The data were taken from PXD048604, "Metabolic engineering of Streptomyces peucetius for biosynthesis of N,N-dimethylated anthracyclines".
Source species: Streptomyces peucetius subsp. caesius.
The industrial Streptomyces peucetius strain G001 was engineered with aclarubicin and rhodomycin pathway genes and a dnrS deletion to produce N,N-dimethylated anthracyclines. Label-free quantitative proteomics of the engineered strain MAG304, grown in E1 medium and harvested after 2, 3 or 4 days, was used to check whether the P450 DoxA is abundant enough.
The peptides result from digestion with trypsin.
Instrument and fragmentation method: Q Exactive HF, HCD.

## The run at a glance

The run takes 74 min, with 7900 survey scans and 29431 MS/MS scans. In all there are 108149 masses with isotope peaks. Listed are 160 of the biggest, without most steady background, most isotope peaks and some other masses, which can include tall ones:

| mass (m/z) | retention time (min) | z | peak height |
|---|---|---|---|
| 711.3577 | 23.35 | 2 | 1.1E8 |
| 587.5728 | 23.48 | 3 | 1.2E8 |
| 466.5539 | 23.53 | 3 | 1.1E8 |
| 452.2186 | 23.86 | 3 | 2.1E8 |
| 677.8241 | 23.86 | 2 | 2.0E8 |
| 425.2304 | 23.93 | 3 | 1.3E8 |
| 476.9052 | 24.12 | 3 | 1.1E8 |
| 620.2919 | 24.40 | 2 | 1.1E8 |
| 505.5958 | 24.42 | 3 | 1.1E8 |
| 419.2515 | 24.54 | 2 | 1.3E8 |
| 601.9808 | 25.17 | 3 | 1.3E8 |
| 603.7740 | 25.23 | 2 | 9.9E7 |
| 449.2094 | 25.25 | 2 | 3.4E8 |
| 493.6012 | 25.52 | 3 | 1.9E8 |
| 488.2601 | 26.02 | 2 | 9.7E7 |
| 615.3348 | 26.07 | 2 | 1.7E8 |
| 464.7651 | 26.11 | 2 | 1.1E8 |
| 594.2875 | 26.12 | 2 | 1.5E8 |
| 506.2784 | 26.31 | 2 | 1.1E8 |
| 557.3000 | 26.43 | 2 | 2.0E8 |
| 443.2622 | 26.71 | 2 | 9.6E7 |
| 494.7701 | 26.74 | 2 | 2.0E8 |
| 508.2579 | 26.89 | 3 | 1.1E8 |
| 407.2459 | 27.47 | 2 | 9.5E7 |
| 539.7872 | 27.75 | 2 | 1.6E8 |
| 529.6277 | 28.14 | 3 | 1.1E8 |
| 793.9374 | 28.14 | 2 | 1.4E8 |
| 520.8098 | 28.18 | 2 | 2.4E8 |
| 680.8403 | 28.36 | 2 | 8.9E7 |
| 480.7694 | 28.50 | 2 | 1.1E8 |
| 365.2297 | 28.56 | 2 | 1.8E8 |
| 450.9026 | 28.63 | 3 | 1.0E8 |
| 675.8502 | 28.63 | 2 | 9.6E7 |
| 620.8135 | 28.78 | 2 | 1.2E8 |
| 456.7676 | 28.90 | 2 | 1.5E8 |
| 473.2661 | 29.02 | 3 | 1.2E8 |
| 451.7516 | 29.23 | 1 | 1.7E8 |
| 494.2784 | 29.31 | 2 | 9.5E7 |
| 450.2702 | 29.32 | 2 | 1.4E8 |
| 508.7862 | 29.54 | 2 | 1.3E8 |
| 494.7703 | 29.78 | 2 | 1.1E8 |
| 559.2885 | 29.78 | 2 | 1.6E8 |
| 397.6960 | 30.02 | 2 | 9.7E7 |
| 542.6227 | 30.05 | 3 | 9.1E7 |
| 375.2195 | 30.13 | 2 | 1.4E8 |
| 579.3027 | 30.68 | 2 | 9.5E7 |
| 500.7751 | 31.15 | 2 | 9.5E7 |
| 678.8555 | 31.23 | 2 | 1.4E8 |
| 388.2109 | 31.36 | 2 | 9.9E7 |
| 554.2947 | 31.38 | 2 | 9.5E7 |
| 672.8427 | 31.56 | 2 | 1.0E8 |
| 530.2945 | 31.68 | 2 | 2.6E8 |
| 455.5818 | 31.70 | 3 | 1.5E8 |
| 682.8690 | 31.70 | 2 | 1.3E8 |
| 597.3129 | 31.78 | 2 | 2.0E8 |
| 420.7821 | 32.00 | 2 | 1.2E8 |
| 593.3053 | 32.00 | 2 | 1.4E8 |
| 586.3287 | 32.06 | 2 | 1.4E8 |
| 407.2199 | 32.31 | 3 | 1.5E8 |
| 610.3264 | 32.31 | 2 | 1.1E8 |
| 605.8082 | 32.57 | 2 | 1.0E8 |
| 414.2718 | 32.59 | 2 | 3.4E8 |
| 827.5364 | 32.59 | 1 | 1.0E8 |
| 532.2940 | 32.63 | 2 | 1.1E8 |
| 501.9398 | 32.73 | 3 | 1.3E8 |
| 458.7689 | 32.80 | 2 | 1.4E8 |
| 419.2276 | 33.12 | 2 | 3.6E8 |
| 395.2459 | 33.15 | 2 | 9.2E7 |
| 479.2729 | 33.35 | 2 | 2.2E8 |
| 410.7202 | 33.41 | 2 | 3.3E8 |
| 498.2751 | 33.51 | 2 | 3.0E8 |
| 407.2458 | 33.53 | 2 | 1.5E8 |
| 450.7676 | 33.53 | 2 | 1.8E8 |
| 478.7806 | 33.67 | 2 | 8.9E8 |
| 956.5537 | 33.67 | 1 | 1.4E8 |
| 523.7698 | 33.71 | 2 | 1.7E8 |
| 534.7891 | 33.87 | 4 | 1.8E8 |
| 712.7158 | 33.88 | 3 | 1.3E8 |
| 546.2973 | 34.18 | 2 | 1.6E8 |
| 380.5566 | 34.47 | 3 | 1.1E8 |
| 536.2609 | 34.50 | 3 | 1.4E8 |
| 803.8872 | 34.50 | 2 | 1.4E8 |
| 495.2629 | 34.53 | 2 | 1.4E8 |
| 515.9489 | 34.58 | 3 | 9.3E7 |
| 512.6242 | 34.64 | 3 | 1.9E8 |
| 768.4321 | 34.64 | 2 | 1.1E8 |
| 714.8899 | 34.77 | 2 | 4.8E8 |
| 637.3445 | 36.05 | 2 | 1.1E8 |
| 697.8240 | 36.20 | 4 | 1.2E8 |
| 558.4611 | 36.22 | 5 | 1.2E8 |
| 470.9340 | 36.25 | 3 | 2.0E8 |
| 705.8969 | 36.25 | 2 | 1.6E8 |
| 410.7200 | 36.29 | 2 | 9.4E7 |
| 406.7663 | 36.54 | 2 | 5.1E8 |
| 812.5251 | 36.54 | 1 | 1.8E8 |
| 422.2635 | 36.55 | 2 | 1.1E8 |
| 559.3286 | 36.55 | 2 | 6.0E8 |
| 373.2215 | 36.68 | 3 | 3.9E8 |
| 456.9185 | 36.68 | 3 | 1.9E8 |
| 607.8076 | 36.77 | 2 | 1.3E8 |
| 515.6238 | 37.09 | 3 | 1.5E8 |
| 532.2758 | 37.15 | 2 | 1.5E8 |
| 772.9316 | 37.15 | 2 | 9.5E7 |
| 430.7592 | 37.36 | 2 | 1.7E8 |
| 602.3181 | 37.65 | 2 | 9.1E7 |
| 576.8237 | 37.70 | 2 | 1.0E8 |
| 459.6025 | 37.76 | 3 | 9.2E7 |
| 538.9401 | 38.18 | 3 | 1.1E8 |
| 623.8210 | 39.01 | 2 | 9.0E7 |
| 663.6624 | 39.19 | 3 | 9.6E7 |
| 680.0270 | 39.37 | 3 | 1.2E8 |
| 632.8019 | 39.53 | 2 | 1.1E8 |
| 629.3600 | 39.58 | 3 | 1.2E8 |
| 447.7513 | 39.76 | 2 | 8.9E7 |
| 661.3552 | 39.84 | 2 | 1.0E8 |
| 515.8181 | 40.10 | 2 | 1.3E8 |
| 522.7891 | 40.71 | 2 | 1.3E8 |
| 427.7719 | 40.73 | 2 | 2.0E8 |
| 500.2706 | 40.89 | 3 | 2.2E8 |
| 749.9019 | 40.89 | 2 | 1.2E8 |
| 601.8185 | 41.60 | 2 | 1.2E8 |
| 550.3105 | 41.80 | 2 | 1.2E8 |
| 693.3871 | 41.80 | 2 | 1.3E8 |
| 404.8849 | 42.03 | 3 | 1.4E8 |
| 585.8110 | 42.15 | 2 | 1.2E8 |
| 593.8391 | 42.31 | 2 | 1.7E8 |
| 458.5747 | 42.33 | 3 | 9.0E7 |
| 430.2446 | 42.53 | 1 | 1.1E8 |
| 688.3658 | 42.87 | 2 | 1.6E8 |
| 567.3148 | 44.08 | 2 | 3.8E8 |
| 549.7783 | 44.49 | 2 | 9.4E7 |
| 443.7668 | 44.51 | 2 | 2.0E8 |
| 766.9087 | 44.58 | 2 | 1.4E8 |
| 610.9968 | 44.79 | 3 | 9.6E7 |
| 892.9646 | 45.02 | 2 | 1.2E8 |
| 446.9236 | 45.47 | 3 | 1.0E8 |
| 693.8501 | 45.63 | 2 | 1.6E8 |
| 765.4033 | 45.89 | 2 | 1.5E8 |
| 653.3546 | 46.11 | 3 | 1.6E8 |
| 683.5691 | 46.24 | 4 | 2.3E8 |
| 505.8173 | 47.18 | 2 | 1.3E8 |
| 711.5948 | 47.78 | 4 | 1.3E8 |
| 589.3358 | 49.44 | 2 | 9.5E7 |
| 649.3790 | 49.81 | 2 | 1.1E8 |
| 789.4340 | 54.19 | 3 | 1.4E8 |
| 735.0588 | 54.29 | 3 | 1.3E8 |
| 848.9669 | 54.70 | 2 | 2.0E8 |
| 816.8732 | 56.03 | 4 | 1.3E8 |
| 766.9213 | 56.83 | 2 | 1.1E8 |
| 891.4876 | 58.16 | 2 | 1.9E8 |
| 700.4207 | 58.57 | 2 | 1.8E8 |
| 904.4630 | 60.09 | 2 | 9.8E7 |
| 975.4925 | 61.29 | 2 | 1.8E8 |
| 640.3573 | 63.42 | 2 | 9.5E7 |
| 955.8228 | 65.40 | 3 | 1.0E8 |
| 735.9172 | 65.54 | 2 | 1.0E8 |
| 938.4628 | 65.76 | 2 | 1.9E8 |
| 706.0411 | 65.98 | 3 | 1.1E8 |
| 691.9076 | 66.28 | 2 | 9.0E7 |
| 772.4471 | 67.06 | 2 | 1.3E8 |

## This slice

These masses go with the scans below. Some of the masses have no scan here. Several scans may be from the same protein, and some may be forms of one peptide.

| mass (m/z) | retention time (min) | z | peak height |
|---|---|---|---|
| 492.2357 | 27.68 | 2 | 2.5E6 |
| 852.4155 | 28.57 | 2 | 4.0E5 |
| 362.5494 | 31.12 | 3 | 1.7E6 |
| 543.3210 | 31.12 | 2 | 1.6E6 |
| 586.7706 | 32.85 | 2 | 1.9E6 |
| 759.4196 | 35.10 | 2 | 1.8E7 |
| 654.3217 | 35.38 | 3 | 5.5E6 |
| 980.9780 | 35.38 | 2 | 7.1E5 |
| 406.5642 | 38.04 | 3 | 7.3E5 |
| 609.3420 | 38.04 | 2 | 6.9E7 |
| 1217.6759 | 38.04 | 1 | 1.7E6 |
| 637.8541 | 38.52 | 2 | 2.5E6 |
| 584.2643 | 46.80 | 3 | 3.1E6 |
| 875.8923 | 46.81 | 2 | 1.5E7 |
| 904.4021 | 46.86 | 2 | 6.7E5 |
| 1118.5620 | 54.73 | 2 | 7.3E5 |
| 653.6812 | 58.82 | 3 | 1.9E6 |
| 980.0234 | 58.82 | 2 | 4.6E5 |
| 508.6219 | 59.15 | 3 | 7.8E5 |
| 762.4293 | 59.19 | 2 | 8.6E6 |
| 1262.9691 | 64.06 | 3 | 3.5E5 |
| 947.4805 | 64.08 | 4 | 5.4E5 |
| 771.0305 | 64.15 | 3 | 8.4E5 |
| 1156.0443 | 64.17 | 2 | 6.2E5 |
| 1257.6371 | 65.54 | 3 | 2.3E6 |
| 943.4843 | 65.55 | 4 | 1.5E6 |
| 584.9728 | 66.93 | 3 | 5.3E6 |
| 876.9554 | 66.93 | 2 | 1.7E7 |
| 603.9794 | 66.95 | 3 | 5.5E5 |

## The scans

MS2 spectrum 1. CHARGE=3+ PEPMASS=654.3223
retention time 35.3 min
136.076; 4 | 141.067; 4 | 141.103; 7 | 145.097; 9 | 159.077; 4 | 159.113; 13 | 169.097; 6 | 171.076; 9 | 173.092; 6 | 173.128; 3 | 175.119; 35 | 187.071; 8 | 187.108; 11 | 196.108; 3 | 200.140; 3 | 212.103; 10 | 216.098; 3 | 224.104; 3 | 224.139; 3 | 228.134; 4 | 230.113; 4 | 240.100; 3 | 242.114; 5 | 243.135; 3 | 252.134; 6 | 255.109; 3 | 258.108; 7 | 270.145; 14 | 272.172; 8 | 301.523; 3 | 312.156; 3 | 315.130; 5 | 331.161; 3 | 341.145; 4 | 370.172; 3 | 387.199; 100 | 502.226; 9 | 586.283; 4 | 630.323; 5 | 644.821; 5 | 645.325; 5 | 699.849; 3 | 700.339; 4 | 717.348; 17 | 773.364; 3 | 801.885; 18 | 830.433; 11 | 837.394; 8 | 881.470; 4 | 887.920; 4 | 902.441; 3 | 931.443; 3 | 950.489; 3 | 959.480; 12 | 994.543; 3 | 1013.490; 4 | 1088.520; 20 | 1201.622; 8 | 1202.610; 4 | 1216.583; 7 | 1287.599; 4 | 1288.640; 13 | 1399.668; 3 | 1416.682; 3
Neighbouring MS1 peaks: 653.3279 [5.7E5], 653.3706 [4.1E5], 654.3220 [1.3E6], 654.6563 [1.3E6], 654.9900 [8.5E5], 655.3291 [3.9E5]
Putative peptide: VSTAGEQSLEELSKDPDR
Posterior probability: 0.99
Labelled peaks:
- 387.199: y3
- 175.119: y1
- 1088.520: y9
- 801.885: y14(2+)
- 717.348: y6
- 270.145: b3-18
- 159.113: a2
- 1288.640: y11
- 959.480: y8
- 830.433: y7
- 187.108: b2
- 212.103: internal TAG-18
- 145.097: internal TA-28
- 502.226: y4
- 837.394: y15(2+)
- 187.071: internal GE
- 1201.622: y10
- 258.108: internal EQ
- 173.092: internal TA
- 169.097: b2-18
- 630.323: y5
- 315.130: internal GEQ
- 645.325: y11(2+) 13C
- 644.821: y11(2+)
- 159.077: internal GE-28
- 887.920: y16(2+)
- 230.113: internal TAG
- 370.172: y3-17
- 773.364: y13(2+)
- 240.100: internal EQ-18
- 243.135: internal LE
- 1416.682: y12
- 1399.668: y12-17
- 216.098: internal QS
- 931.443: y17(2+)
- 331.161: internal SKD
- 699.849: y12-18(2+)

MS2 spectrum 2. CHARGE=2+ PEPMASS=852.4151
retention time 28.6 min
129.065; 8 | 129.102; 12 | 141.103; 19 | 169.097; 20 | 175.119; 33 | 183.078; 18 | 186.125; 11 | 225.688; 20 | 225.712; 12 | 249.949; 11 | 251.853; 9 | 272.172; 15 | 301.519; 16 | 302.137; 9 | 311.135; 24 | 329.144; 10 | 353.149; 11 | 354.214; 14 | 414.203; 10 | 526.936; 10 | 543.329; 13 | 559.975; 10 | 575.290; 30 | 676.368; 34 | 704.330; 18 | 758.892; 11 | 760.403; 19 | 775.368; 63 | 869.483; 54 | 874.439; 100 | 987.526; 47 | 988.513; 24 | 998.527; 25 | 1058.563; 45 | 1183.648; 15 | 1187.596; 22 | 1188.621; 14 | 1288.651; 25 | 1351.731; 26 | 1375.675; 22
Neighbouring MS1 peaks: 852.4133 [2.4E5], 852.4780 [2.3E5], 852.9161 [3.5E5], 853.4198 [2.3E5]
Putative peptide: EAQSTEAIVAESGGAQR
Posterior probability: 0.99
Labelled peaks:
- 874.439: y9
- 775.368: y8
- 987.526: y10
- 1058.563: y11
- 175.119: y1
- 575.290: y6
- 1288.651: y13
- 311.135: b3-18
- 1375.675: y14
- 1187.596: y12
- 183.078: b2-18
- 704.330: y7
- 414.203: y4-17
- 329.144: b3
- 302.137: internal TEA
- 129.065: internal GA

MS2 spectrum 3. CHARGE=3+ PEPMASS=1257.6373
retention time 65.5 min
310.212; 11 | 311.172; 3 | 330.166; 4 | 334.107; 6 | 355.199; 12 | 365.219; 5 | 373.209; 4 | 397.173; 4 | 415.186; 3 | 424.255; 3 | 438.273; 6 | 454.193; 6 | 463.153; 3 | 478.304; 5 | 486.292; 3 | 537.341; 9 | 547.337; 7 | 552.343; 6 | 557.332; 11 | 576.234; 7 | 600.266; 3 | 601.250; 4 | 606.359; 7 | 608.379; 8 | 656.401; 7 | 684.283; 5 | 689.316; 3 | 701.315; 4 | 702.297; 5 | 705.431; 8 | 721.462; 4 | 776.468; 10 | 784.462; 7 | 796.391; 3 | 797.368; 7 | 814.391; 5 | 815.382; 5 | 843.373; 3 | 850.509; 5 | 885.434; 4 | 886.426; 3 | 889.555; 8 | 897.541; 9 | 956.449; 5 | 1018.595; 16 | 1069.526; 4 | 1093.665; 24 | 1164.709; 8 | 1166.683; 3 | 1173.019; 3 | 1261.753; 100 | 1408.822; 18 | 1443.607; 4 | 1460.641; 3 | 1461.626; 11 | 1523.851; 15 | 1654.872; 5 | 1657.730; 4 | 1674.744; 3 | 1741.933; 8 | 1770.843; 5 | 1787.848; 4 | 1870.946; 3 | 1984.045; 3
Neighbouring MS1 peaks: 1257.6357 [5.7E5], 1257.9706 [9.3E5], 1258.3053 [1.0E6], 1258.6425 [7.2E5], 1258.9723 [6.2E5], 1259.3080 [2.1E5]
Putative peptide: QTTTGETLC[Carbamidomethyl]DEKNPVILESMDFPAPVIQVAIEPK
Posterior probability: 0.90
Labelled peaks:
- 1261.753: y12
- 1093.665: y10
- 1408.822: y13
- 1523.851: y14
- 355.199: y3-18
- 557.332: y5
- 1461.626: b13-17
- 310.212: internal PVI
- 897.541: y8
- 537.341: internal PVIQV
- 1741.933: y16
- 608.379: internal PVIQVA
- 1164.709: y11
- 784.462: y7
- 656.401: y6
- 547.337: y10(2+)
- 606.359: internal PAPVIQ
- 438.273: internal PVIQ
- 334.107: internal SMD
- 552.343: internal PVILE
- 365.219: internal PAPV
- 1770.843: b16-17
- 815.382: b8-17
- 1654.872: y15
- 814.391: b8-18
- 478.304: internal PAPVI
- 702.297: b7-17
- 1657.730: b15-17
- 601.250: b6-17
- 885.434: b16-18(2+)
- 330.166: internal LES
- 701.315: b7-18
- 373.209: y3
- 1787.848: b16
- 424.255: internal NPVI
- 1674.744: b15
- 600.266: b6-18
- 486.292: y4
- 311.172: internal NPV
- 415.186: b4-17
- 1870.946: y17
- 463.153: internal ESMD
- 1984.045: y18
- 1460.641: b13-18

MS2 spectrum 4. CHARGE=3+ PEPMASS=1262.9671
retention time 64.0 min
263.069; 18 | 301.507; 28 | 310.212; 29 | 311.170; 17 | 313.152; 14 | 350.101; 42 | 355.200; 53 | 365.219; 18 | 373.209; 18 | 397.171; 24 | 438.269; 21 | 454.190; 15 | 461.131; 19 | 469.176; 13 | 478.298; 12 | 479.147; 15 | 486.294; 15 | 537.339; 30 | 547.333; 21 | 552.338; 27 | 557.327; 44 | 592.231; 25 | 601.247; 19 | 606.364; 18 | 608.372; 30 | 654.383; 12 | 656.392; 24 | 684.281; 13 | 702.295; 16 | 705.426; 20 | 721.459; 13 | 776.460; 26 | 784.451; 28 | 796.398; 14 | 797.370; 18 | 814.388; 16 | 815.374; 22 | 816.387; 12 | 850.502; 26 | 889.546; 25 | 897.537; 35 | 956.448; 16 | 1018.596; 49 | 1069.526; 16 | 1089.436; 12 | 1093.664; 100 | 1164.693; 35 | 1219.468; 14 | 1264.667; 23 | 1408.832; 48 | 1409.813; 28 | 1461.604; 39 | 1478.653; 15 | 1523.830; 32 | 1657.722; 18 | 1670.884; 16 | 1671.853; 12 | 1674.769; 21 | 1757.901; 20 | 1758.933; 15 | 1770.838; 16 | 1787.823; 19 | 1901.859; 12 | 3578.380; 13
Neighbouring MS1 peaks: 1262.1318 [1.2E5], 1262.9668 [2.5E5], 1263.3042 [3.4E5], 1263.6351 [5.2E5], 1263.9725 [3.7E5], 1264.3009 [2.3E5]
Compared with scan 3, the neutral mass is about 15.99 Da heavier. Recurring here: that scan's y6, y7, y8, y10, y10(2+), y11, y13 and y14. Moved by the same mass: that scan's y15 to 1670.884, y16 to 1757.901.
Putative peptide: QTTTGETLC[Carbamidomethyl]DEKNPVILESM[Oxidation]DFPAPVIQVAIEPK
Posterior probability: 0.85
Labelled peaks:
- 1093.664: y10
- 355.200: y3-18
- 1408.832: y13
- 557.327: y5
- 350.101: internal SM[Oxidation]D
- 1461.604: b13-17
- 1164.693: y11
- 897.537: y8
- 1523.830: y14
- 537.339: internal PVIQV
- 608.372: internal PVIQVA
- 310.212: internal PVI
- 784.451: y7
- 552.338: internal PVILE
- 656.392: y6
- 815.374: b8-17
- 438.269: internal PVIQ
- 1674.769: b15
- 547.333: y10(2+)
- 1757.901: y16
- 601.247: b6-17
- 1787.823: b16
- 263.069: internal M[Oxidation]D
- 1657.722: b15-17
- 373.209: y3
- 365.219: internal PAPV
- 311.170: internal NPV
- 814.388: b8-18
- 1770.838: b16-17
- 1670.884: y15
- 702.295: b7-17
- 486.294: y4
- 1478.653: b13
- 1219.468: b11-17
- 313.152: b3-18
- 478.298: internal PAPVI
- 1089.436: b10-18

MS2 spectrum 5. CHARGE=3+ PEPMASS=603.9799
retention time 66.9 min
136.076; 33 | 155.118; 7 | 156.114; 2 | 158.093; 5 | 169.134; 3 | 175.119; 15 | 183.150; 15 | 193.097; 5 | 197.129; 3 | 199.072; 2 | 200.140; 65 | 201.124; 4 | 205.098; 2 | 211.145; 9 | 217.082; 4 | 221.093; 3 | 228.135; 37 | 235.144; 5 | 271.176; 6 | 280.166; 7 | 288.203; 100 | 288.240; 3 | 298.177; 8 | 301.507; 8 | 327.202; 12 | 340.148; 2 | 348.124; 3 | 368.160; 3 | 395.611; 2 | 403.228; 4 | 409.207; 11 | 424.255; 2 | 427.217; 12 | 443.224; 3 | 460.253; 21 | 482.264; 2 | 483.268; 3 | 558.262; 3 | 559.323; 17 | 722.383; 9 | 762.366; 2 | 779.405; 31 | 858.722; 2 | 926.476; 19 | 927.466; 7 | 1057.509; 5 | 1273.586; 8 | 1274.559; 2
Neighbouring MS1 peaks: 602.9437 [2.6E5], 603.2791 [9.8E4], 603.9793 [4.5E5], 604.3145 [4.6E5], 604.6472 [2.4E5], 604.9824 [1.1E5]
Putative peptide: [Carbamidomethyl]-GLVPLSEMFGYVGDLR
Posterior probability: 0.70
Labelled peaks:
- 288.203: y2
- 200.140: a2
- 228.135: b2
- 136.076: Imm-Y
- 779.405: y7
- 460.253: y4
- 926.476: y8
- 559.323: y5
- 175.119: y1
- 183.150: internal PL-28
- 427.217: internal PLSE
- 327.202: b3
- 722.383: y6
- 211.145: internal PL
- 1273.586: y11
- 298.177: internal PLS
- 280.166: y5(2+)
- 271.176: y2-17
- 1057.509: y9
- 193.097: internal GY-28
- 158.093: y1-17
- 403.228: y3
- 217.082: internal SE
- 201.124: internal LS
- 368.160: internal FGY
- 443.224: y4-17
- 197.129: internal VP
- 558.262: internal PLSEM
- 348.124: internal SEM
- 221.093: internal GY
- 169.134: internal VP-28
- 424.255: b4
- 205.098: internal FG
- 199.072: internal SE-18

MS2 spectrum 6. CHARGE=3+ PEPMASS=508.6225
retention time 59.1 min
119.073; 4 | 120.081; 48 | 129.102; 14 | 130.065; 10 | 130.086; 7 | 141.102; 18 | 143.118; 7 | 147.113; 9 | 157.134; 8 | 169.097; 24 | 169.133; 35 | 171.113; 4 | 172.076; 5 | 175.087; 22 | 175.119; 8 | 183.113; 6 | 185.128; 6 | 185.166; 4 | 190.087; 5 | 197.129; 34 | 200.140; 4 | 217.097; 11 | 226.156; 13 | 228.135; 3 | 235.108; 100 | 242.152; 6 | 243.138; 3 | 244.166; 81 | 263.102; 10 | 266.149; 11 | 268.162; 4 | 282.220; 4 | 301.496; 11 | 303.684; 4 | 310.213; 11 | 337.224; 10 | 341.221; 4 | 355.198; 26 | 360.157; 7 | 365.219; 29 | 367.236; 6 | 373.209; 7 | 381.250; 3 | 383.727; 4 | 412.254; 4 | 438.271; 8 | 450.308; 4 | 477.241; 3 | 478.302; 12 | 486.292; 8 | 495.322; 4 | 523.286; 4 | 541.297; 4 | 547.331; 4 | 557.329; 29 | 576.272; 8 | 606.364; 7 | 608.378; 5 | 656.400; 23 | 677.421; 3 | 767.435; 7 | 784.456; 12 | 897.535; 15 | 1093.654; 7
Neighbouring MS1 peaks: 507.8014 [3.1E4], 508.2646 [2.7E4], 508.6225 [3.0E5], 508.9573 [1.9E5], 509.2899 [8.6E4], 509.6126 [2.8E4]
Relative to scan 3, this peptide measures about 2247.04 Da lighter. The peaks in common include scan 3's y3, y4, y5, y6, y7, y8, y10 and y10(2+).
Putative peptide: DFPAPVIQVAIEPK
Posterior probability: 0.99
Labelled peaks:
- 235.108: a2
- 244.166: y2
- 120.081: Imm-F
- 169.133: internal PV-28
- 197.129: internal PV
- 365.219: internal PAPV
- 557.329: y5
- 355.198: y3-18
- 169.097: internal PA
- 656.400: y6
- 141.102: internal PA-28
- 897.535: y8
- 129.102: y1-18
- 226.156: y2-18
- 784.456: y7
- 478.302: internal PAPVI
- 266.149: internal PAP
- 310.213: internal PVI
- 263.102: b2
- 147.113: y1
- 486.292: y4
- 438.271: internal PVIQ
- 157.134: internal AI-28
- 1093.654: y10
- 130.086: y1-17
- 143.118: internal VA-28
- 373.209: y3
- 360.157: b3
- 606.364: internal PAPVIQ
- 767.435: y7-17
- 185.128: internal AI
- 242.152: internal IQ
- 608.378: internal PVIQVA
- 171.113: internal VA
- 200.140: internal QV-28
- 412.254: internal IQVA
- 547.331: y10(2+)
- 341.221: internal VIQ
- 383.727: y7-18(2+)
- 228.135: internal QV
- 381.250: internal APVI

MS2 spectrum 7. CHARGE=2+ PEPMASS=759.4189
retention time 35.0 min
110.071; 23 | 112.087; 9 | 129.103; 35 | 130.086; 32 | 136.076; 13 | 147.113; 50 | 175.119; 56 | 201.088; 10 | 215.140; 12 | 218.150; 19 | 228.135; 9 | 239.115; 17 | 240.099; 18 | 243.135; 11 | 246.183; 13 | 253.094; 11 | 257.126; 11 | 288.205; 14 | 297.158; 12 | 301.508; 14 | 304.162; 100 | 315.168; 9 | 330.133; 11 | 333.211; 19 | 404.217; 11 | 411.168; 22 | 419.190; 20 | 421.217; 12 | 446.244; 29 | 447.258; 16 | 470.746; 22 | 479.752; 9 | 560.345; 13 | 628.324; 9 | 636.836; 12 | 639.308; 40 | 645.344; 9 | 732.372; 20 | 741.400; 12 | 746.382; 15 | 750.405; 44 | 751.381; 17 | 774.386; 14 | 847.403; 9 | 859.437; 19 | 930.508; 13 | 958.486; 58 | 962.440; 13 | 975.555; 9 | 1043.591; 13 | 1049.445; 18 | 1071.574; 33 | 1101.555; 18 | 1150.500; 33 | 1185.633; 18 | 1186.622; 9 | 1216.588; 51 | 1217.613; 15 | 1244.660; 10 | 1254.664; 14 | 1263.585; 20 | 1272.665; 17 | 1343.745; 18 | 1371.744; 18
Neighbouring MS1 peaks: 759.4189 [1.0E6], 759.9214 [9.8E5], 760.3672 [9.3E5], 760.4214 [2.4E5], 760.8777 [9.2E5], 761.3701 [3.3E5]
Putative peptide: SGRLEAGTSVLNSVK
Posterior probability: 0.99
Labelled peaks:
- 958.486: b10
- 147.113: y1
- 750.405: parent-18(2+)
- 129.103: y1-18
- 1071.574: b11
- 130.086: y1-17
- 470.746: b10-18(2+)
- 859.437: b9
- 333.211: y3
- 1343.745: a14
- 1185.633: b12
- 1371.744: b14
- 1272.665: b13
- 447.258: y4
- 1254.664: b13-18
- 246.183: y2
- 930.508: a10
- 1043.591: a11
- 560.345: y5
- 297.158: internal LNS-18
- 636.836: b13(2+)
- 421.217: b9-18(2+)
- 1244.660: a13
- 315.168: internal LNS
- 479.752: b10(2+)
- 975.555: y10
- 628.324: b13-17(2+)
- 112.087: Imm-R-17

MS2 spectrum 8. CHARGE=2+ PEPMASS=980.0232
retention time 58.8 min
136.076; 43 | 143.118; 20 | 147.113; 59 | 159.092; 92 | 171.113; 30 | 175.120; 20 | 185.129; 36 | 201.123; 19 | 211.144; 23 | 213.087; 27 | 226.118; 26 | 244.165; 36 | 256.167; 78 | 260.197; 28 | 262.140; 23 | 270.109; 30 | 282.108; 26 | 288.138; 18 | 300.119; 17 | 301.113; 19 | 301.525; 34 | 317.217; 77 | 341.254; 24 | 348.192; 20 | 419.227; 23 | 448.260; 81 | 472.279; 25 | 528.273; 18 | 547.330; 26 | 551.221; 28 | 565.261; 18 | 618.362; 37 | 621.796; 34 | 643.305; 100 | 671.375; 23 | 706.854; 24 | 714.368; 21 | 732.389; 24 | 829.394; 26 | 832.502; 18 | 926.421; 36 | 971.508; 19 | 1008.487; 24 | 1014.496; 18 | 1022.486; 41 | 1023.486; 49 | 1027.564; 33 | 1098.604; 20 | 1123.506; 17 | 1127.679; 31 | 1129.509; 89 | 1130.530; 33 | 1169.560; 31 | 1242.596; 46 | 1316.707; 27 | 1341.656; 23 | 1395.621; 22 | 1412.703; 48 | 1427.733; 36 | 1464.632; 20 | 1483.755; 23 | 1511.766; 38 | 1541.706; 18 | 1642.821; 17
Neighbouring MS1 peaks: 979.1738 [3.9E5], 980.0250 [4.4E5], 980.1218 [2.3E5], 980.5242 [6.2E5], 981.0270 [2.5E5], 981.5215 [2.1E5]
Putative peptide: REEIDSVGAGDIVAVMGLK
Posterior probability: 0.90
Labelled peaks:
- 643.305: b5
- 1129.509: b11
- 448.260: y4
- 317.217: y3
- 147.113: y1
- 1412.703: b14
- 1242.596: b12
- 1511.766: b15
- 618.362: y6
- 621.796: b12(2+)
- 171.113: internal VA
- 260.197: y2
- 1316.707: y14
- 547.330: y5
- 829.394: b7
- 706.854: b14(2+)
- 1341.656: b13
- 143.118: internal VA-28
- 971.508: parent-17(2+)
- 301.113: internal GAGD
- 565.261: b11(2+)
- 1014.496: b10
- 528.273: b4
- 288.138: internal VMG
- 1642.821: b16

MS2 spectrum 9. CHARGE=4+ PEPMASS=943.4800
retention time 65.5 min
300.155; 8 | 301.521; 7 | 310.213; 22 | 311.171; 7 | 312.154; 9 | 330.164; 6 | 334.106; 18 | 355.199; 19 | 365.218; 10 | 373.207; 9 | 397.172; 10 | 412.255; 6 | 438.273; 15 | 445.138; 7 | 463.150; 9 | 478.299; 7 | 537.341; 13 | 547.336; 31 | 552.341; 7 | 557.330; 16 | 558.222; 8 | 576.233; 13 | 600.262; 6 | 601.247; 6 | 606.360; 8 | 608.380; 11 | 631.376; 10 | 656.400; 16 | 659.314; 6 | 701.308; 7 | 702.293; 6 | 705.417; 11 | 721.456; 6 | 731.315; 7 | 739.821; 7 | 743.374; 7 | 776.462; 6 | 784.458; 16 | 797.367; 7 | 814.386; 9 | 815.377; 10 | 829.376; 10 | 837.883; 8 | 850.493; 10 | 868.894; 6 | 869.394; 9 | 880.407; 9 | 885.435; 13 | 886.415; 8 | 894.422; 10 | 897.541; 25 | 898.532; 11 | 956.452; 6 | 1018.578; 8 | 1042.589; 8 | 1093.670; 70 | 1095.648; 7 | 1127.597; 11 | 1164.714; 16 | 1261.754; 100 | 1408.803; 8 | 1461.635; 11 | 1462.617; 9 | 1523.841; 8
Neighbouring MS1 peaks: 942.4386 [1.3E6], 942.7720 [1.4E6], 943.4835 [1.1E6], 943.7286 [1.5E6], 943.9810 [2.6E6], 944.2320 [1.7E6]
Same neutral mass as scan 3, at another charge and at about the same time. Recurring here: scan 3's y7, y8, y10, y10(2+), y11, y12, y13 and y14.
Putative peptide: QTTTGETLC[Carbamidomethyl]DEKNPVILESMDFPAPVIQVAIEPK
Posterior probability: 0.90
Labelled peaks:
- 1261.754: y12
- 1093.670: y10
- 547.336: y10(2+)
- 897.541: y8
- 310.213: internal PVI
- 355.199: y3-18
- 334.106: internal SMD
- 784.458: y7
- 557.330: y5
- 1164.714: y11
- 656.400: y6
- 438.273: internal PVIQ
- 885.435: b16-18(2+)
- 537.341: internal PVIQV
- 608.380: internal PVIQVA
- 1461.635: b13-17
- 365.218: internal PAPV
- 631.376: y12(2+)
- 815.377: b8-17
- 894.422: b16(2+)
- 829.376: b15-17(2+)
- 373.207: y3
- 814.386: b8-18
- 463.150: internal ESMD
- 312.154: internal LES-18
- 837.883: b15(2+)
- 1408.803: y13
- 1523.841: y14
- 606.360: internal PAPVIQ
- 478.299: internal PAPVI
- 739.821: b13(2+)
- 311.171: internal NPV
- 731.315: b13-17(2+)
- 701.308: b7-18
- 552.341: internal PVILE
- 601.247: b6-17
- 330.164: internal LES
- 412.255: internal IQVA
- 702.293: b7-17
- 600.262: b6-18

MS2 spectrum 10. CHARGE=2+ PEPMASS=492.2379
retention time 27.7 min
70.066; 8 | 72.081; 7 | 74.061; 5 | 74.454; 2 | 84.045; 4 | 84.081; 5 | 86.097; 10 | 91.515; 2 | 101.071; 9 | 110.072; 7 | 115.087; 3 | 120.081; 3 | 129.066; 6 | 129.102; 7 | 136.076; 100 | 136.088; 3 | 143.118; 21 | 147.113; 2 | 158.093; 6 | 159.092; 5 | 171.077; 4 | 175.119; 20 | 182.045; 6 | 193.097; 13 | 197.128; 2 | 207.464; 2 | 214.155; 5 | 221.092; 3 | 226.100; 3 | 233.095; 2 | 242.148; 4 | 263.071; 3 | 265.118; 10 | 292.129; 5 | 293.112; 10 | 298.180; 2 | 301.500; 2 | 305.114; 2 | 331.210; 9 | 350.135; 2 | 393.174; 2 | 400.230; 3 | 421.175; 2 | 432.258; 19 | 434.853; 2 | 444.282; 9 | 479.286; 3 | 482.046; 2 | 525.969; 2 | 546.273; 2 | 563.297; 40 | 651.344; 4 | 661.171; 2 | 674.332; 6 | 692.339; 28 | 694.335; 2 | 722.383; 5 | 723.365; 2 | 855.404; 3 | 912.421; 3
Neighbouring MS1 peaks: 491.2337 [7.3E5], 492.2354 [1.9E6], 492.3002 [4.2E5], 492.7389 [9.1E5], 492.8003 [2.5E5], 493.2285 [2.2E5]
Putative peptide: AGYEMTGVR
Posterior probability: 0.99
Labelled peaks:
- 136.076: Imm-Y
- 563.297: y5
- 692.339: y6
- 175.119: y1
- 432.258: y4
- 193.097: internal GY-28
- 265.118: internal YE-28
- 293.112: internal YE
- 101.071: a2
- 331.210: y3
- 72.081: Imm-V
- 674.332: y6-18
- 158.093: y1-17
- 129.066: b2
- 292.129: b3
- 74.061: Imm-T
- 84.045: Imm-E-18
- 912.421: y8
- 221.092: internal GY
- 855.404: y7
- 421.175: b4
- 546.273: y5-17
- 350.135: internal GYE
- 233.095: internal MT

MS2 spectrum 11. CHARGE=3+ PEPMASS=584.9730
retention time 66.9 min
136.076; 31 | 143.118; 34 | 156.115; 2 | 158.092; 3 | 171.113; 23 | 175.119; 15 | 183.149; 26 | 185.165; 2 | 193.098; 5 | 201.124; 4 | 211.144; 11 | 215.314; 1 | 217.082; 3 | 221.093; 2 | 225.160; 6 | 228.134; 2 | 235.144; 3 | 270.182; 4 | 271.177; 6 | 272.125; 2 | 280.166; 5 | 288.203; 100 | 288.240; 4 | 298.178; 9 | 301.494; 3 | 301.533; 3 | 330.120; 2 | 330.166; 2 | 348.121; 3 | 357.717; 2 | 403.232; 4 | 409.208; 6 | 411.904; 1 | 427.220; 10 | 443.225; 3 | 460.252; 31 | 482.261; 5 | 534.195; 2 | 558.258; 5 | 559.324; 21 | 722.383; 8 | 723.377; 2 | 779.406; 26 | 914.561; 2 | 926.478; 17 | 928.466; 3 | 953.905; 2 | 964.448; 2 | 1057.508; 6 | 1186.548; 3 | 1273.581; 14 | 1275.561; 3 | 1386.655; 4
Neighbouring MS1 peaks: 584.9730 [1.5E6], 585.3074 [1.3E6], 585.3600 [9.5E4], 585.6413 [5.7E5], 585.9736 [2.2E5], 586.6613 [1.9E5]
Putative peptide: GLVPLSEMFGYVGDLR
Posterior probability: 0.99
Labelled peaks:
- 288.203: y2
- 143.118: a2
- 460.252: y4
- 136.076: Imm-Y
- 183.149: internal PL-28
- 779.406: y7
- 171.113: b2
- 559.324: y5
- 926.478: y8
- 175.119: y1
- 1273.581: y11
- 211.144: internal PL
- 427.220: internal PLSE
- 298.178: internal PLS
- 722.383: y6
- 271.177: y2-17
- 1057.508: y9
- 193.098: internal GY-28
- 280.166: y5(2+)
- 558.258: internal PLSEM
- 270.182: b3
- 1386.655: y12
- 403.232: y3
- 201.124: internal LS
- 217.082: internal SE
- 158.092: y1-17
- 1186.548: y10
- 443.225: y4-17
- 348.121: internal SEM
- 221.093: internal GY
- 330.166: internal LSE
- 272.125: internal VGD

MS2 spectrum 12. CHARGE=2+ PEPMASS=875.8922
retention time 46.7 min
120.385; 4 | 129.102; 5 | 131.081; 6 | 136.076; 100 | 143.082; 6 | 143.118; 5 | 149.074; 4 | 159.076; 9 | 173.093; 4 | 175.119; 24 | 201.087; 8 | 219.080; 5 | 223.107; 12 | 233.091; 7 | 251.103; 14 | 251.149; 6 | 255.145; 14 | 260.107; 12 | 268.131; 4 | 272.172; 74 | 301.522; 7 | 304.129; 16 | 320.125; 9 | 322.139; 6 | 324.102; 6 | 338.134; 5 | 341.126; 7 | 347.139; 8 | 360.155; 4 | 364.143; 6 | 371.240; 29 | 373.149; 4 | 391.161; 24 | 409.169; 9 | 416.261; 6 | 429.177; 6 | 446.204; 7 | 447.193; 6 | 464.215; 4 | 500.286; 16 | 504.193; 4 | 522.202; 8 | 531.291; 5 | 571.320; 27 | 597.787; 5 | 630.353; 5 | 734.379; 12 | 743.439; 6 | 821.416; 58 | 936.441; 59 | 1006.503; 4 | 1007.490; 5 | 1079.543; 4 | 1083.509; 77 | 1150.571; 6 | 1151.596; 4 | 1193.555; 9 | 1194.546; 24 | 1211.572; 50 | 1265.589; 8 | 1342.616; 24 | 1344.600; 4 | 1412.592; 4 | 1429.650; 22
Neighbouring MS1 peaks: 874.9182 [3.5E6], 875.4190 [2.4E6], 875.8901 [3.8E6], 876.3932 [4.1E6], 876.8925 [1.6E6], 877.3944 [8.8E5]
Putative peptide: ASYSMQFDSYAEVPR
Posterior probability: 0.99
Labelled peaks:
- 136.076: Imm-Y
- 1083.509: y9
- 272.172: y2
- 936.441: y8
- 821.416: y7
- 1211.572: y10
- 371.240: y3
- 571.320: y5
- 175.119: y1
- 391.161: b4-18
- 1342.616: y11
- 1194.546: y10-17
- 1429.650: y12
- 304.129: b3-18
- 500.286: y4
- 251.103: internal SY
- 255.145: y2-17
- 734.379: y6
- 223.107: internal SY-28
- 260.107: internal MQ
- 1193.555: y10-18
- 320.125: internal SYS-18
- 409.169: b4
- 159.076: b2
- 347.139: internal SMQ
- 522.202: b5-18
- 201.087: internal AE
- 233.091: internal SY-18
- 131.081: a2
- 322.139: b3
- 219.080: internal SM
- 338.134: internal SYS
- 173.093: internal AE-28

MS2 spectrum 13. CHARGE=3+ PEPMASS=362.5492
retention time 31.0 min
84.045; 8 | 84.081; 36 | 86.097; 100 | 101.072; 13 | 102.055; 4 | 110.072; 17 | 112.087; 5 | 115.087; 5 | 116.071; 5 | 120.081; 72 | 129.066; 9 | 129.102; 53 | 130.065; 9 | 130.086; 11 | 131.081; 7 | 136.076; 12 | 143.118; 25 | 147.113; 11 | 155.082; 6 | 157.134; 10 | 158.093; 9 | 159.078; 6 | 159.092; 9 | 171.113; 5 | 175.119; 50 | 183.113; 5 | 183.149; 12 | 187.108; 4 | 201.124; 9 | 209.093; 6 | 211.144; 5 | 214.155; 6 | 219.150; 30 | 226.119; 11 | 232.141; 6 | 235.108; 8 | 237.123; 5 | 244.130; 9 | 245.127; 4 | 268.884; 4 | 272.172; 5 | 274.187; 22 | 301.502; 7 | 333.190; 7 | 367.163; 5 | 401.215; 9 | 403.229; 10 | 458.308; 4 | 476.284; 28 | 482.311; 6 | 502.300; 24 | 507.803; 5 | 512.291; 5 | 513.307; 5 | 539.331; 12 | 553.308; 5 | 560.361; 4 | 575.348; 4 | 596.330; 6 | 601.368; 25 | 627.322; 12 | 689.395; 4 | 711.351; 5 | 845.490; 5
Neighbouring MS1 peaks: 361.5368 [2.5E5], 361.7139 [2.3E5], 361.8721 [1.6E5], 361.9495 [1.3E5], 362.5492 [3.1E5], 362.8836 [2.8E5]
Putative peptide: AGLDKVVEVR
Posterior probability: 0.99
Labelled peaks:
- 86.097: Imm-L/I
- 175.119: y1
- 84.081: Imm-K-17
- 601.368: y5
- 502.300: y4
- 274.187: y2
- 101.072: a2
- 403.229: y3
- 158.093: y1-17
- 129.066: b2
- 84.045: Imm-E-18
- 214.155: a3
- 112.087: Imm-R-17
- 507.803: y9(2+)
- 102.055: Imm-E

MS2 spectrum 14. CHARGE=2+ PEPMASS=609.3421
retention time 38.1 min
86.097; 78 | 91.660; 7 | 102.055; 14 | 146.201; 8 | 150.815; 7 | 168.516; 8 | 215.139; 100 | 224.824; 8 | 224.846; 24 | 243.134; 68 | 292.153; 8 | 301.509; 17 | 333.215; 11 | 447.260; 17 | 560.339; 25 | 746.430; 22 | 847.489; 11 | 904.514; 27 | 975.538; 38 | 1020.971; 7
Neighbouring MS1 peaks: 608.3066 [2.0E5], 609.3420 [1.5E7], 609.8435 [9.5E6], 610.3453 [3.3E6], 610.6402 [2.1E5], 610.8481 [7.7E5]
Relative to scan 7, the neutral mass is about 300.15 Da lighter. Recurring here: scan 7's y3, y4, y5 and y10.
Putative peptide: LEAGTSVLNSVK
Posterior probability: 0.99
Labelled peaks:
- 215.139: a2
- 86.097: Imm-L/I
- 243.134: b2
- 975.538: y10
- 904.514: y9
- 560.339: y5
- 746.430: y7
- 447.260: y4
- 102.055: Imm-E
- 847.489: y8
- 333.215: y3

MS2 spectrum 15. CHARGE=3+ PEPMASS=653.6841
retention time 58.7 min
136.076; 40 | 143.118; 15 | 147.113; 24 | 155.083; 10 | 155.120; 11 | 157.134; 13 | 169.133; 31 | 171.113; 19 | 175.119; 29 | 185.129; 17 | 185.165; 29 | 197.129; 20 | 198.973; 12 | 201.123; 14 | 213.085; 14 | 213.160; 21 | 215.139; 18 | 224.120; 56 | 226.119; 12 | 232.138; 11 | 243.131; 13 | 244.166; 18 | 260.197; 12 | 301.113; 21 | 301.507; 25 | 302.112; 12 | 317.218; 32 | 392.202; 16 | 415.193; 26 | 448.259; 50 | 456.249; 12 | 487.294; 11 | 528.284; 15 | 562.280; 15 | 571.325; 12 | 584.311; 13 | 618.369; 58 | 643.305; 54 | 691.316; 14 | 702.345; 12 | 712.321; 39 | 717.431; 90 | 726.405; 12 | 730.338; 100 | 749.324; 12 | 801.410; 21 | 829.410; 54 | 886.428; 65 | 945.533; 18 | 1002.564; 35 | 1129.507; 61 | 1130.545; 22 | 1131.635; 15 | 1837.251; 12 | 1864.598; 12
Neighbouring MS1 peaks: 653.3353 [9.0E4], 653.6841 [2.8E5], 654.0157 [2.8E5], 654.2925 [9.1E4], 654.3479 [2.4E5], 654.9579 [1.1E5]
Same neutral mass as scan 8, in a different charge state and at about the same time. The peaks in common include that scan's b5, b7, b11, y1, y2, y3, y4 and y6.
Putative peptide: REEIDSVGAGDIVAVMGLK
Posterior probability: 0.90
Labelled peaks:
- 730.338: b6
- 717.431: y7
- 886.428: b8
- 1129.507: b11
- 618.369: y6
- 643.305: b5
- 829.410: b7
- 448.259: y4
- 712.321: b6-18
- 1002.564: y10
- 317.218: y3
- 185.165: internal IV-28
- 415.193: b3
- 147.113: y1
- 213.160: internal IV
- 301.113: internal GAGD
- 801.410: a7
- 171.113: internal VA
- 945.533: y9
- 143.118: internal VA-28
- 528.284: b4
- 260.197: y2
- 702.345: a6

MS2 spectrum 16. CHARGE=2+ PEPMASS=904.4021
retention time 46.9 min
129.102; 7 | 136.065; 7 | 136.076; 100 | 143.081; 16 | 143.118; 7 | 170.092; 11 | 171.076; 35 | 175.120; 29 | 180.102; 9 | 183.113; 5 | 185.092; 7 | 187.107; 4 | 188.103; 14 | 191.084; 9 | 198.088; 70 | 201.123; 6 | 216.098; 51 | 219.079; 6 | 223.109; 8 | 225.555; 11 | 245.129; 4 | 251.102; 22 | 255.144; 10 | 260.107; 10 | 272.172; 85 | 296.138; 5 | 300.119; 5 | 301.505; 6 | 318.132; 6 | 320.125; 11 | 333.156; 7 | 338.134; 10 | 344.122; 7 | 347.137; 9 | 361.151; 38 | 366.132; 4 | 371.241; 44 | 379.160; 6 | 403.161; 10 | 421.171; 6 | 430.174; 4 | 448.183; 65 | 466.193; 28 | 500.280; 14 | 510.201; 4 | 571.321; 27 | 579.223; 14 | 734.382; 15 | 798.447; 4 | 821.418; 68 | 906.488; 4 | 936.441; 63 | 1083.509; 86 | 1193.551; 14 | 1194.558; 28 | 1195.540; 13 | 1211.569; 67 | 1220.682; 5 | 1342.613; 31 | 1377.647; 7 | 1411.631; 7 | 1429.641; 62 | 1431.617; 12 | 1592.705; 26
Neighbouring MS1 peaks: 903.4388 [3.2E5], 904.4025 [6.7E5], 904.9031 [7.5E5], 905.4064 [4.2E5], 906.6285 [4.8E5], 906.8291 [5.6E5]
Relative to scan 12, this peptide measures about 57.02 Da heavier. Recurring here: scan 12's y5, y6, y7, y8, y9, y10, y11 and y12. Shifted by that mass: that scan's b2 to 216.098, b3 to 379.160, b4 to 466.193.
Putative peptide: [Carbamidomethyl]-ASYSMQFDSYAEVPR
Posterior probability: 0.75
Labelled peaks:
- 136.076: Imm-Y
- 1083.509: y9
- 272.172: y2
- 198.088: b2-18
- 821.418: y7
- 1211.569: y10
- 448.183: b4-18
- 936.441: y8
- 1429.641: y12
- 216.098: b2
- 371.241: y3
- 361.151: b3-18
- 1342.613: y11
- 175.120: y1
- 466.193: b4
- 571.321: y5
- 1592.705: y13
- 251.102: internal SY
- 734.382: y6
- 500.280: y4
- 188.103: a2
- 579.223: b5-18
- 1193.551: y10-18
- 320.125: internal SYS-18
- 260.107: internal MQ
- 338.134: internal SYS
- 255.144: y2-17
- 191.084: internal SM-28
- 347.137: internal SMQ
- 223.109: internal SY-28
- 1411.631: y12-18
- 379.160: b3
- 219.079: internal SM
- 366.132: internal DSY
- 510.201: internal YSMQ

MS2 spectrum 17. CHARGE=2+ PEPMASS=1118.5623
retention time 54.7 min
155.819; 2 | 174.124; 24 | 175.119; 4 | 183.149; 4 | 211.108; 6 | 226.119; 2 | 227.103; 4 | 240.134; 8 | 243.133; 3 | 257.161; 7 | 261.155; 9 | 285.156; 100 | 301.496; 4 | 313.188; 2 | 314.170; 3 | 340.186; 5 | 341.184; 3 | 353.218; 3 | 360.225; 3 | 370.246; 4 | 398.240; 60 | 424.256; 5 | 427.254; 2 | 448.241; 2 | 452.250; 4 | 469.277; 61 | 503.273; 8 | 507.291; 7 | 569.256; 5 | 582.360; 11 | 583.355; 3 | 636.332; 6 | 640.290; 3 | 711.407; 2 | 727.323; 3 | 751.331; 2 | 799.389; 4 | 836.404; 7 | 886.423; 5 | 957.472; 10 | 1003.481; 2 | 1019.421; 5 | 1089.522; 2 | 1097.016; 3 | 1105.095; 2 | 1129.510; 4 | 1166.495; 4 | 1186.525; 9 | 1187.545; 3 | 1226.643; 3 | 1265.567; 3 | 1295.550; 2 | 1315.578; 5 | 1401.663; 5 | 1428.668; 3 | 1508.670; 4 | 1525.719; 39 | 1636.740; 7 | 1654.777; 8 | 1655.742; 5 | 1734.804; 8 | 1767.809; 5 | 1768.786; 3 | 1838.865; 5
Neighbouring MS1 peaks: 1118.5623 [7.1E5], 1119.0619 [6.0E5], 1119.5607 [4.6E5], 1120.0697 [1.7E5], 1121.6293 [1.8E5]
Putative peptide: [Carbamidomethyl]-VQIAIEPIEGGDASYEFVNK
Posterior probability: 0.75
Labelled peaks:
- 285.156: b2
- 469.277: b4
- 398.240: b3
- 1525.719: y14
- 582.360: b5
- 957.472: y8
- 1186.525: y11
- 261.155: y2
- 1654.777: y15
- 257.161: a2
- 507.291: y4
- 1636.740: y15-18
- 636.332: y5
- 1767.809: y16
- 340.186: internal IEP
- 1838.865: y17
- 569.256: internal PIEGGD
- 1315.578: y12
- 886.423: y7
- 1129.510: y10
- 452.250: b4-17
- 1508.670: y14-17
- 370.246: a3
- 799.389: y6
- 227.103: internal EP
- 243.133: internal IE
- 360.225: y3
- 1428.668: y13
- 314.170: internal AIE
- 313.188: internal QIA
- 427.254: internal IAIE
- 711.407: b6

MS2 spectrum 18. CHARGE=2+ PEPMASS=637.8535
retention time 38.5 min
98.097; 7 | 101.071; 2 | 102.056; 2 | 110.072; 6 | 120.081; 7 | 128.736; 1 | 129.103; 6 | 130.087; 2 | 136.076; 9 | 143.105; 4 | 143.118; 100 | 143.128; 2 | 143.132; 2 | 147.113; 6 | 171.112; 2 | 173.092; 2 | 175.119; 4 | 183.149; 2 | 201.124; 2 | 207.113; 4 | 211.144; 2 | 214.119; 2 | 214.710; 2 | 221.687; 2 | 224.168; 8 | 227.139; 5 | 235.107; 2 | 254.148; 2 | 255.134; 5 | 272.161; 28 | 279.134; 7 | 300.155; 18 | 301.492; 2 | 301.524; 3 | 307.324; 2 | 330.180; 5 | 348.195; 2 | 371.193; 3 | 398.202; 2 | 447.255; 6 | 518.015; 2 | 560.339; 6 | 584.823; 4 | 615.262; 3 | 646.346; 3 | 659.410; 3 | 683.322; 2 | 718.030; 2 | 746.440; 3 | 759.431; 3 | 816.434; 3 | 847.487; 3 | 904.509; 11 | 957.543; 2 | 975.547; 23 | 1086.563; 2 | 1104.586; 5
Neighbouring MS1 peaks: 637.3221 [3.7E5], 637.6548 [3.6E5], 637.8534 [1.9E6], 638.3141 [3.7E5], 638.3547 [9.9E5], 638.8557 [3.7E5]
Relative to scan 14, this peptide measures about 57.02 Da heavier. Recurring here: that scan's y4, y5, y7, y8, y9 and y10. Shifted by that mass: scan 14's b2 to 300.155.
Putative peptide: [Carbamidomethyl]-LEAGTSVLNSVK
Posterior probability: 0.80
Labelled peaks:
- 143.118: a1
- 272.161: a2
- 975.547: y10
- 300.155: b2
- 904.509: y9
- 447.255: y4
- 147.113: y1
- 560.339: y5
- 129.103: y1-18
- 1104.586: y11
- 746.440: y7
- 659.410: y6
- 371.193: b3
- 847.487: y8
- 130.087: y1-17
- 171.112: b1
- 102.056: Imm-E
- 957.543: y10-18

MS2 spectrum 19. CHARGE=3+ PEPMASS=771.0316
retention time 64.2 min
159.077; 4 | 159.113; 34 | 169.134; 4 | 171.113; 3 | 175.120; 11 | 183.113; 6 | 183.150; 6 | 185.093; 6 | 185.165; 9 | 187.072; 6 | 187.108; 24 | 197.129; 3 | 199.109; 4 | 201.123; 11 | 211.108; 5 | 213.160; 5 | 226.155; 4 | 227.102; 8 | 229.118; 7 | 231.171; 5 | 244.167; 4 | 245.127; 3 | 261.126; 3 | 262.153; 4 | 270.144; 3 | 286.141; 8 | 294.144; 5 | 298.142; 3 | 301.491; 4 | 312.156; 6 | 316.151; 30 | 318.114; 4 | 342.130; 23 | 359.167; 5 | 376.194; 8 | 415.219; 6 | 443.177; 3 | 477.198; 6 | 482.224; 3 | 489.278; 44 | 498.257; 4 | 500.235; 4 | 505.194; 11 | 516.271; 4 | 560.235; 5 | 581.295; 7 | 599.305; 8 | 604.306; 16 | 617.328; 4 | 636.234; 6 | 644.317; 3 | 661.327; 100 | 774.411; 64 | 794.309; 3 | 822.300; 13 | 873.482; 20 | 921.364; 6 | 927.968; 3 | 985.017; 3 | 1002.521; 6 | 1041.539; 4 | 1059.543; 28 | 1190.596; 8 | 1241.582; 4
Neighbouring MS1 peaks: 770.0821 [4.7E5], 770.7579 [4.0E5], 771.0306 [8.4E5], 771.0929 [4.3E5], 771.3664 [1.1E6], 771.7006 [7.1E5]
Putative peptide: SVEVTTPEDYMGEVIGDINSR
Posterior probability: 0.99
Labelled peaks:
- 661.327: y6
- 774.411: y7
- 489.278: y4
- 159.113: a2
- 316.151: b3
- 1059.543: y10
- 187.108: b2
- 342.130: internal PED
- 873.482: y8
- 604.306: y5
- 175.120: y1
- 505.194: internal PEDY
- 201.123: internal VT
- 185.165: internal VI-28
- 1190.596: y11
- 376.194: y3
- 286.141: internal GEV
- 599.305: b6-18
- 227.102: internal PE
- 229.118: internal VE
- 415.219: b4
- 187.072: internal GE
- 183.113: internal VT-18
- 636.234: internal PEDYM
- 1002.521: y9
- 294.144: y5-17(2+)
- 359.167: y3-17
- 211.108: internal VE-18
- 213.160: internal VI
- 516.271: b5
- 498.257: b5-18
- 159.077: internal GE-28
- 318.114: internal MGE
- 199.109: internal TP
- 262.153: y2
- 1041.539: y10-18
- 171.113: internal IG
- 245.127: y2-17
- 443.177: internal TPED
- 298.142: b3-18

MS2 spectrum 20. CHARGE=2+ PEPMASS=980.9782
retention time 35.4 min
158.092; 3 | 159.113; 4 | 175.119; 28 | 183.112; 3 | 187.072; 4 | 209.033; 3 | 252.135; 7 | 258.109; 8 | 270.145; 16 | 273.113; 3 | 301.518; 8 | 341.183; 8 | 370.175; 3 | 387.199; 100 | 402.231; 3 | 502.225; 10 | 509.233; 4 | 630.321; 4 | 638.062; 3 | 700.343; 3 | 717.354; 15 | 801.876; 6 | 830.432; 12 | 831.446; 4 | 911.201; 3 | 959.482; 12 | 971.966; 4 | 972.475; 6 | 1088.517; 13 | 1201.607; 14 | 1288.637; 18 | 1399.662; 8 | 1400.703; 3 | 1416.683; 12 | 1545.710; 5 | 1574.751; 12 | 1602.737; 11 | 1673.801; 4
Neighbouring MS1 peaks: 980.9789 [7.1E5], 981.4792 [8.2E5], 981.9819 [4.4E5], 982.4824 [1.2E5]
Same neutral mass as scan 1, at another charge and at about the same time. Shared peaks include that scan's y6, y7, y8, y9, y10, y11, y12 and y14(2+).
Putative peptide: VSTAGEQSLEELSKDPDR
Posterior probability: 0.99
Labelled peaks:
- 387.199: y3
- 175.119: y1
- 1288.637: y11
- 270.145: b3-18
- 717.354: y6
- 1201.607: y10
- 1088.517: y9
- 830.432: y7
- 1416.683: y12
- 959.482: y8
- 1574.751: b15
- 1602.737: y14
- 502.225: y4
- 1399.662: y12-17
- 341.183: b4-18
- 258.109: internal EQ
- 801.876: y14(2+)
- 972.475: parent-17(2+)
- 187.072: internal GE
- 159.113: a2
- 971.966: parent-18(2+)
- 1673.801: y15
- 630.321: y5
- 370.175: y3-17
- 158.092: y1-17
- 700.343: y12-17(2+)

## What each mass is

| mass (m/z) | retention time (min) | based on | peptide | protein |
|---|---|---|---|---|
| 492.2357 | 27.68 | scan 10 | AGYEMTGVR | fusA |
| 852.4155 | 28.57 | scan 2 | EAQSTEAIVAESGGAQR | - |
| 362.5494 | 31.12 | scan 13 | AGLDKVVEVR | - |
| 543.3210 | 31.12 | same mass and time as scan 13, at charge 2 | AGLDKVVEVR | - |
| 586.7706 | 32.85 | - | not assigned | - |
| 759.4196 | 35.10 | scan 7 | SGRLEAGTSVLNSVK | fusA |
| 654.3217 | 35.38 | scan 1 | VSTAGEQSLEELSKDPDR | - |
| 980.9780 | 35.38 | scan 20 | VSTAGEQSLEELSKDPDR | - |
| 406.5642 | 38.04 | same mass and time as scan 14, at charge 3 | LEAGTSVLNSVK | fusA |
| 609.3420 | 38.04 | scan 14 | LEAGTSVLNSVK | fusA |
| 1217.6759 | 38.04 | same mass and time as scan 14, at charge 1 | LEAGTSVLNSVK | fusA |
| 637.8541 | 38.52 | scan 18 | [Carbamidomethyl]-LEAGTSVLNSVK (uncertain) | fusA, if the peptide is right |
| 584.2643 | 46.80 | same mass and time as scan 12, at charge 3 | ASYSMQFDSYAEVPR | fusA |
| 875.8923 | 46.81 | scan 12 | ASYSMQFDSYAEVPR | fusA |
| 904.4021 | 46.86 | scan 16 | [Carbamidomethyl]-ASYSMQFDSYAEVPR (uncertain) | fusA, if the peptide is right |
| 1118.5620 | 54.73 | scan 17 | [Carbamidomethyl]-VQIAIEPIEGGDASYEFVNK (uncertain) | fusA, if the peptide is right |
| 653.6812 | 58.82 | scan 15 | REEIDSVGAGDIVAVMGLK | fusA |
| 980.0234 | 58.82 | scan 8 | REEIDSVGAGDIVAVMGLK | fusA |
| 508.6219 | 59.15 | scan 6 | DFPAPVIQVAIEPK | fusA |
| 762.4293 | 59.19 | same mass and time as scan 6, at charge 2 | DFPAPVIQVAIEPK | fusA |
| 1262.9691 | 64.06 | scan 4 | QTTTGETLC[Carbamidomethyl]DEKNPVILESM[Oxidation]DFPAPVIQVAIEPK | fusA |
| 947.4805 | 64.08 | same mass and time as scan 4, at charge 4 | QTTTGETLC[Carbamidomethyl]DEKNPVILESM[Oxidation]DFPAPVIQVAIEPK | fusA |
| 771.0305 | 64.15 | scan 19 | SVEVTTPEDYMGEVIGDINSR | fusA |
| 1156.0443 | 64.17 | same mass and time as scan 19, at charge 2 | SVEVTTPEDYMGEVIGDINSR | fusA |
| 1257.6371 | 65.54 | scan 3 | QTTTGETLC[Carbamidomethyl]DEKNPVILESMDFPAPVIQVAIEPK | fusA |
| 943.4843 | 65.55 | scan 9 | QTTTGETLC[Carbamidomethyl]DEKNPVILESMDFPAPVIQVAIEPK | fusA |
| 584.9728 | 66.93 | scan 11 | GLVPLSEMFGYVGDLR | fusA |
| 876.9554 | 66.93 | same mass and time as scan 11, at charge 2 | GLVPLSEMFGYVGDLR | fusA |
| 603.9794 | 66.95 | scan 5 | [Carbamidomethyl]-GLVPLSEMFGYVGDLR (uncertain) | fusA, if the peptide is right |

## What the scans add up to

- Scans 3, 4, 6, 7, 8, 9, 10, 11, 12, 14, 15 and 19: 9 peptides of Elongation factor G (fusA, A0ABY6IAE1). These scans cover residues 345-359, 376-428, 570-578, 621-641, 659-674 and 681-695 of its 708 residues. Scans 5, 16, 17 and 18 may belong here too.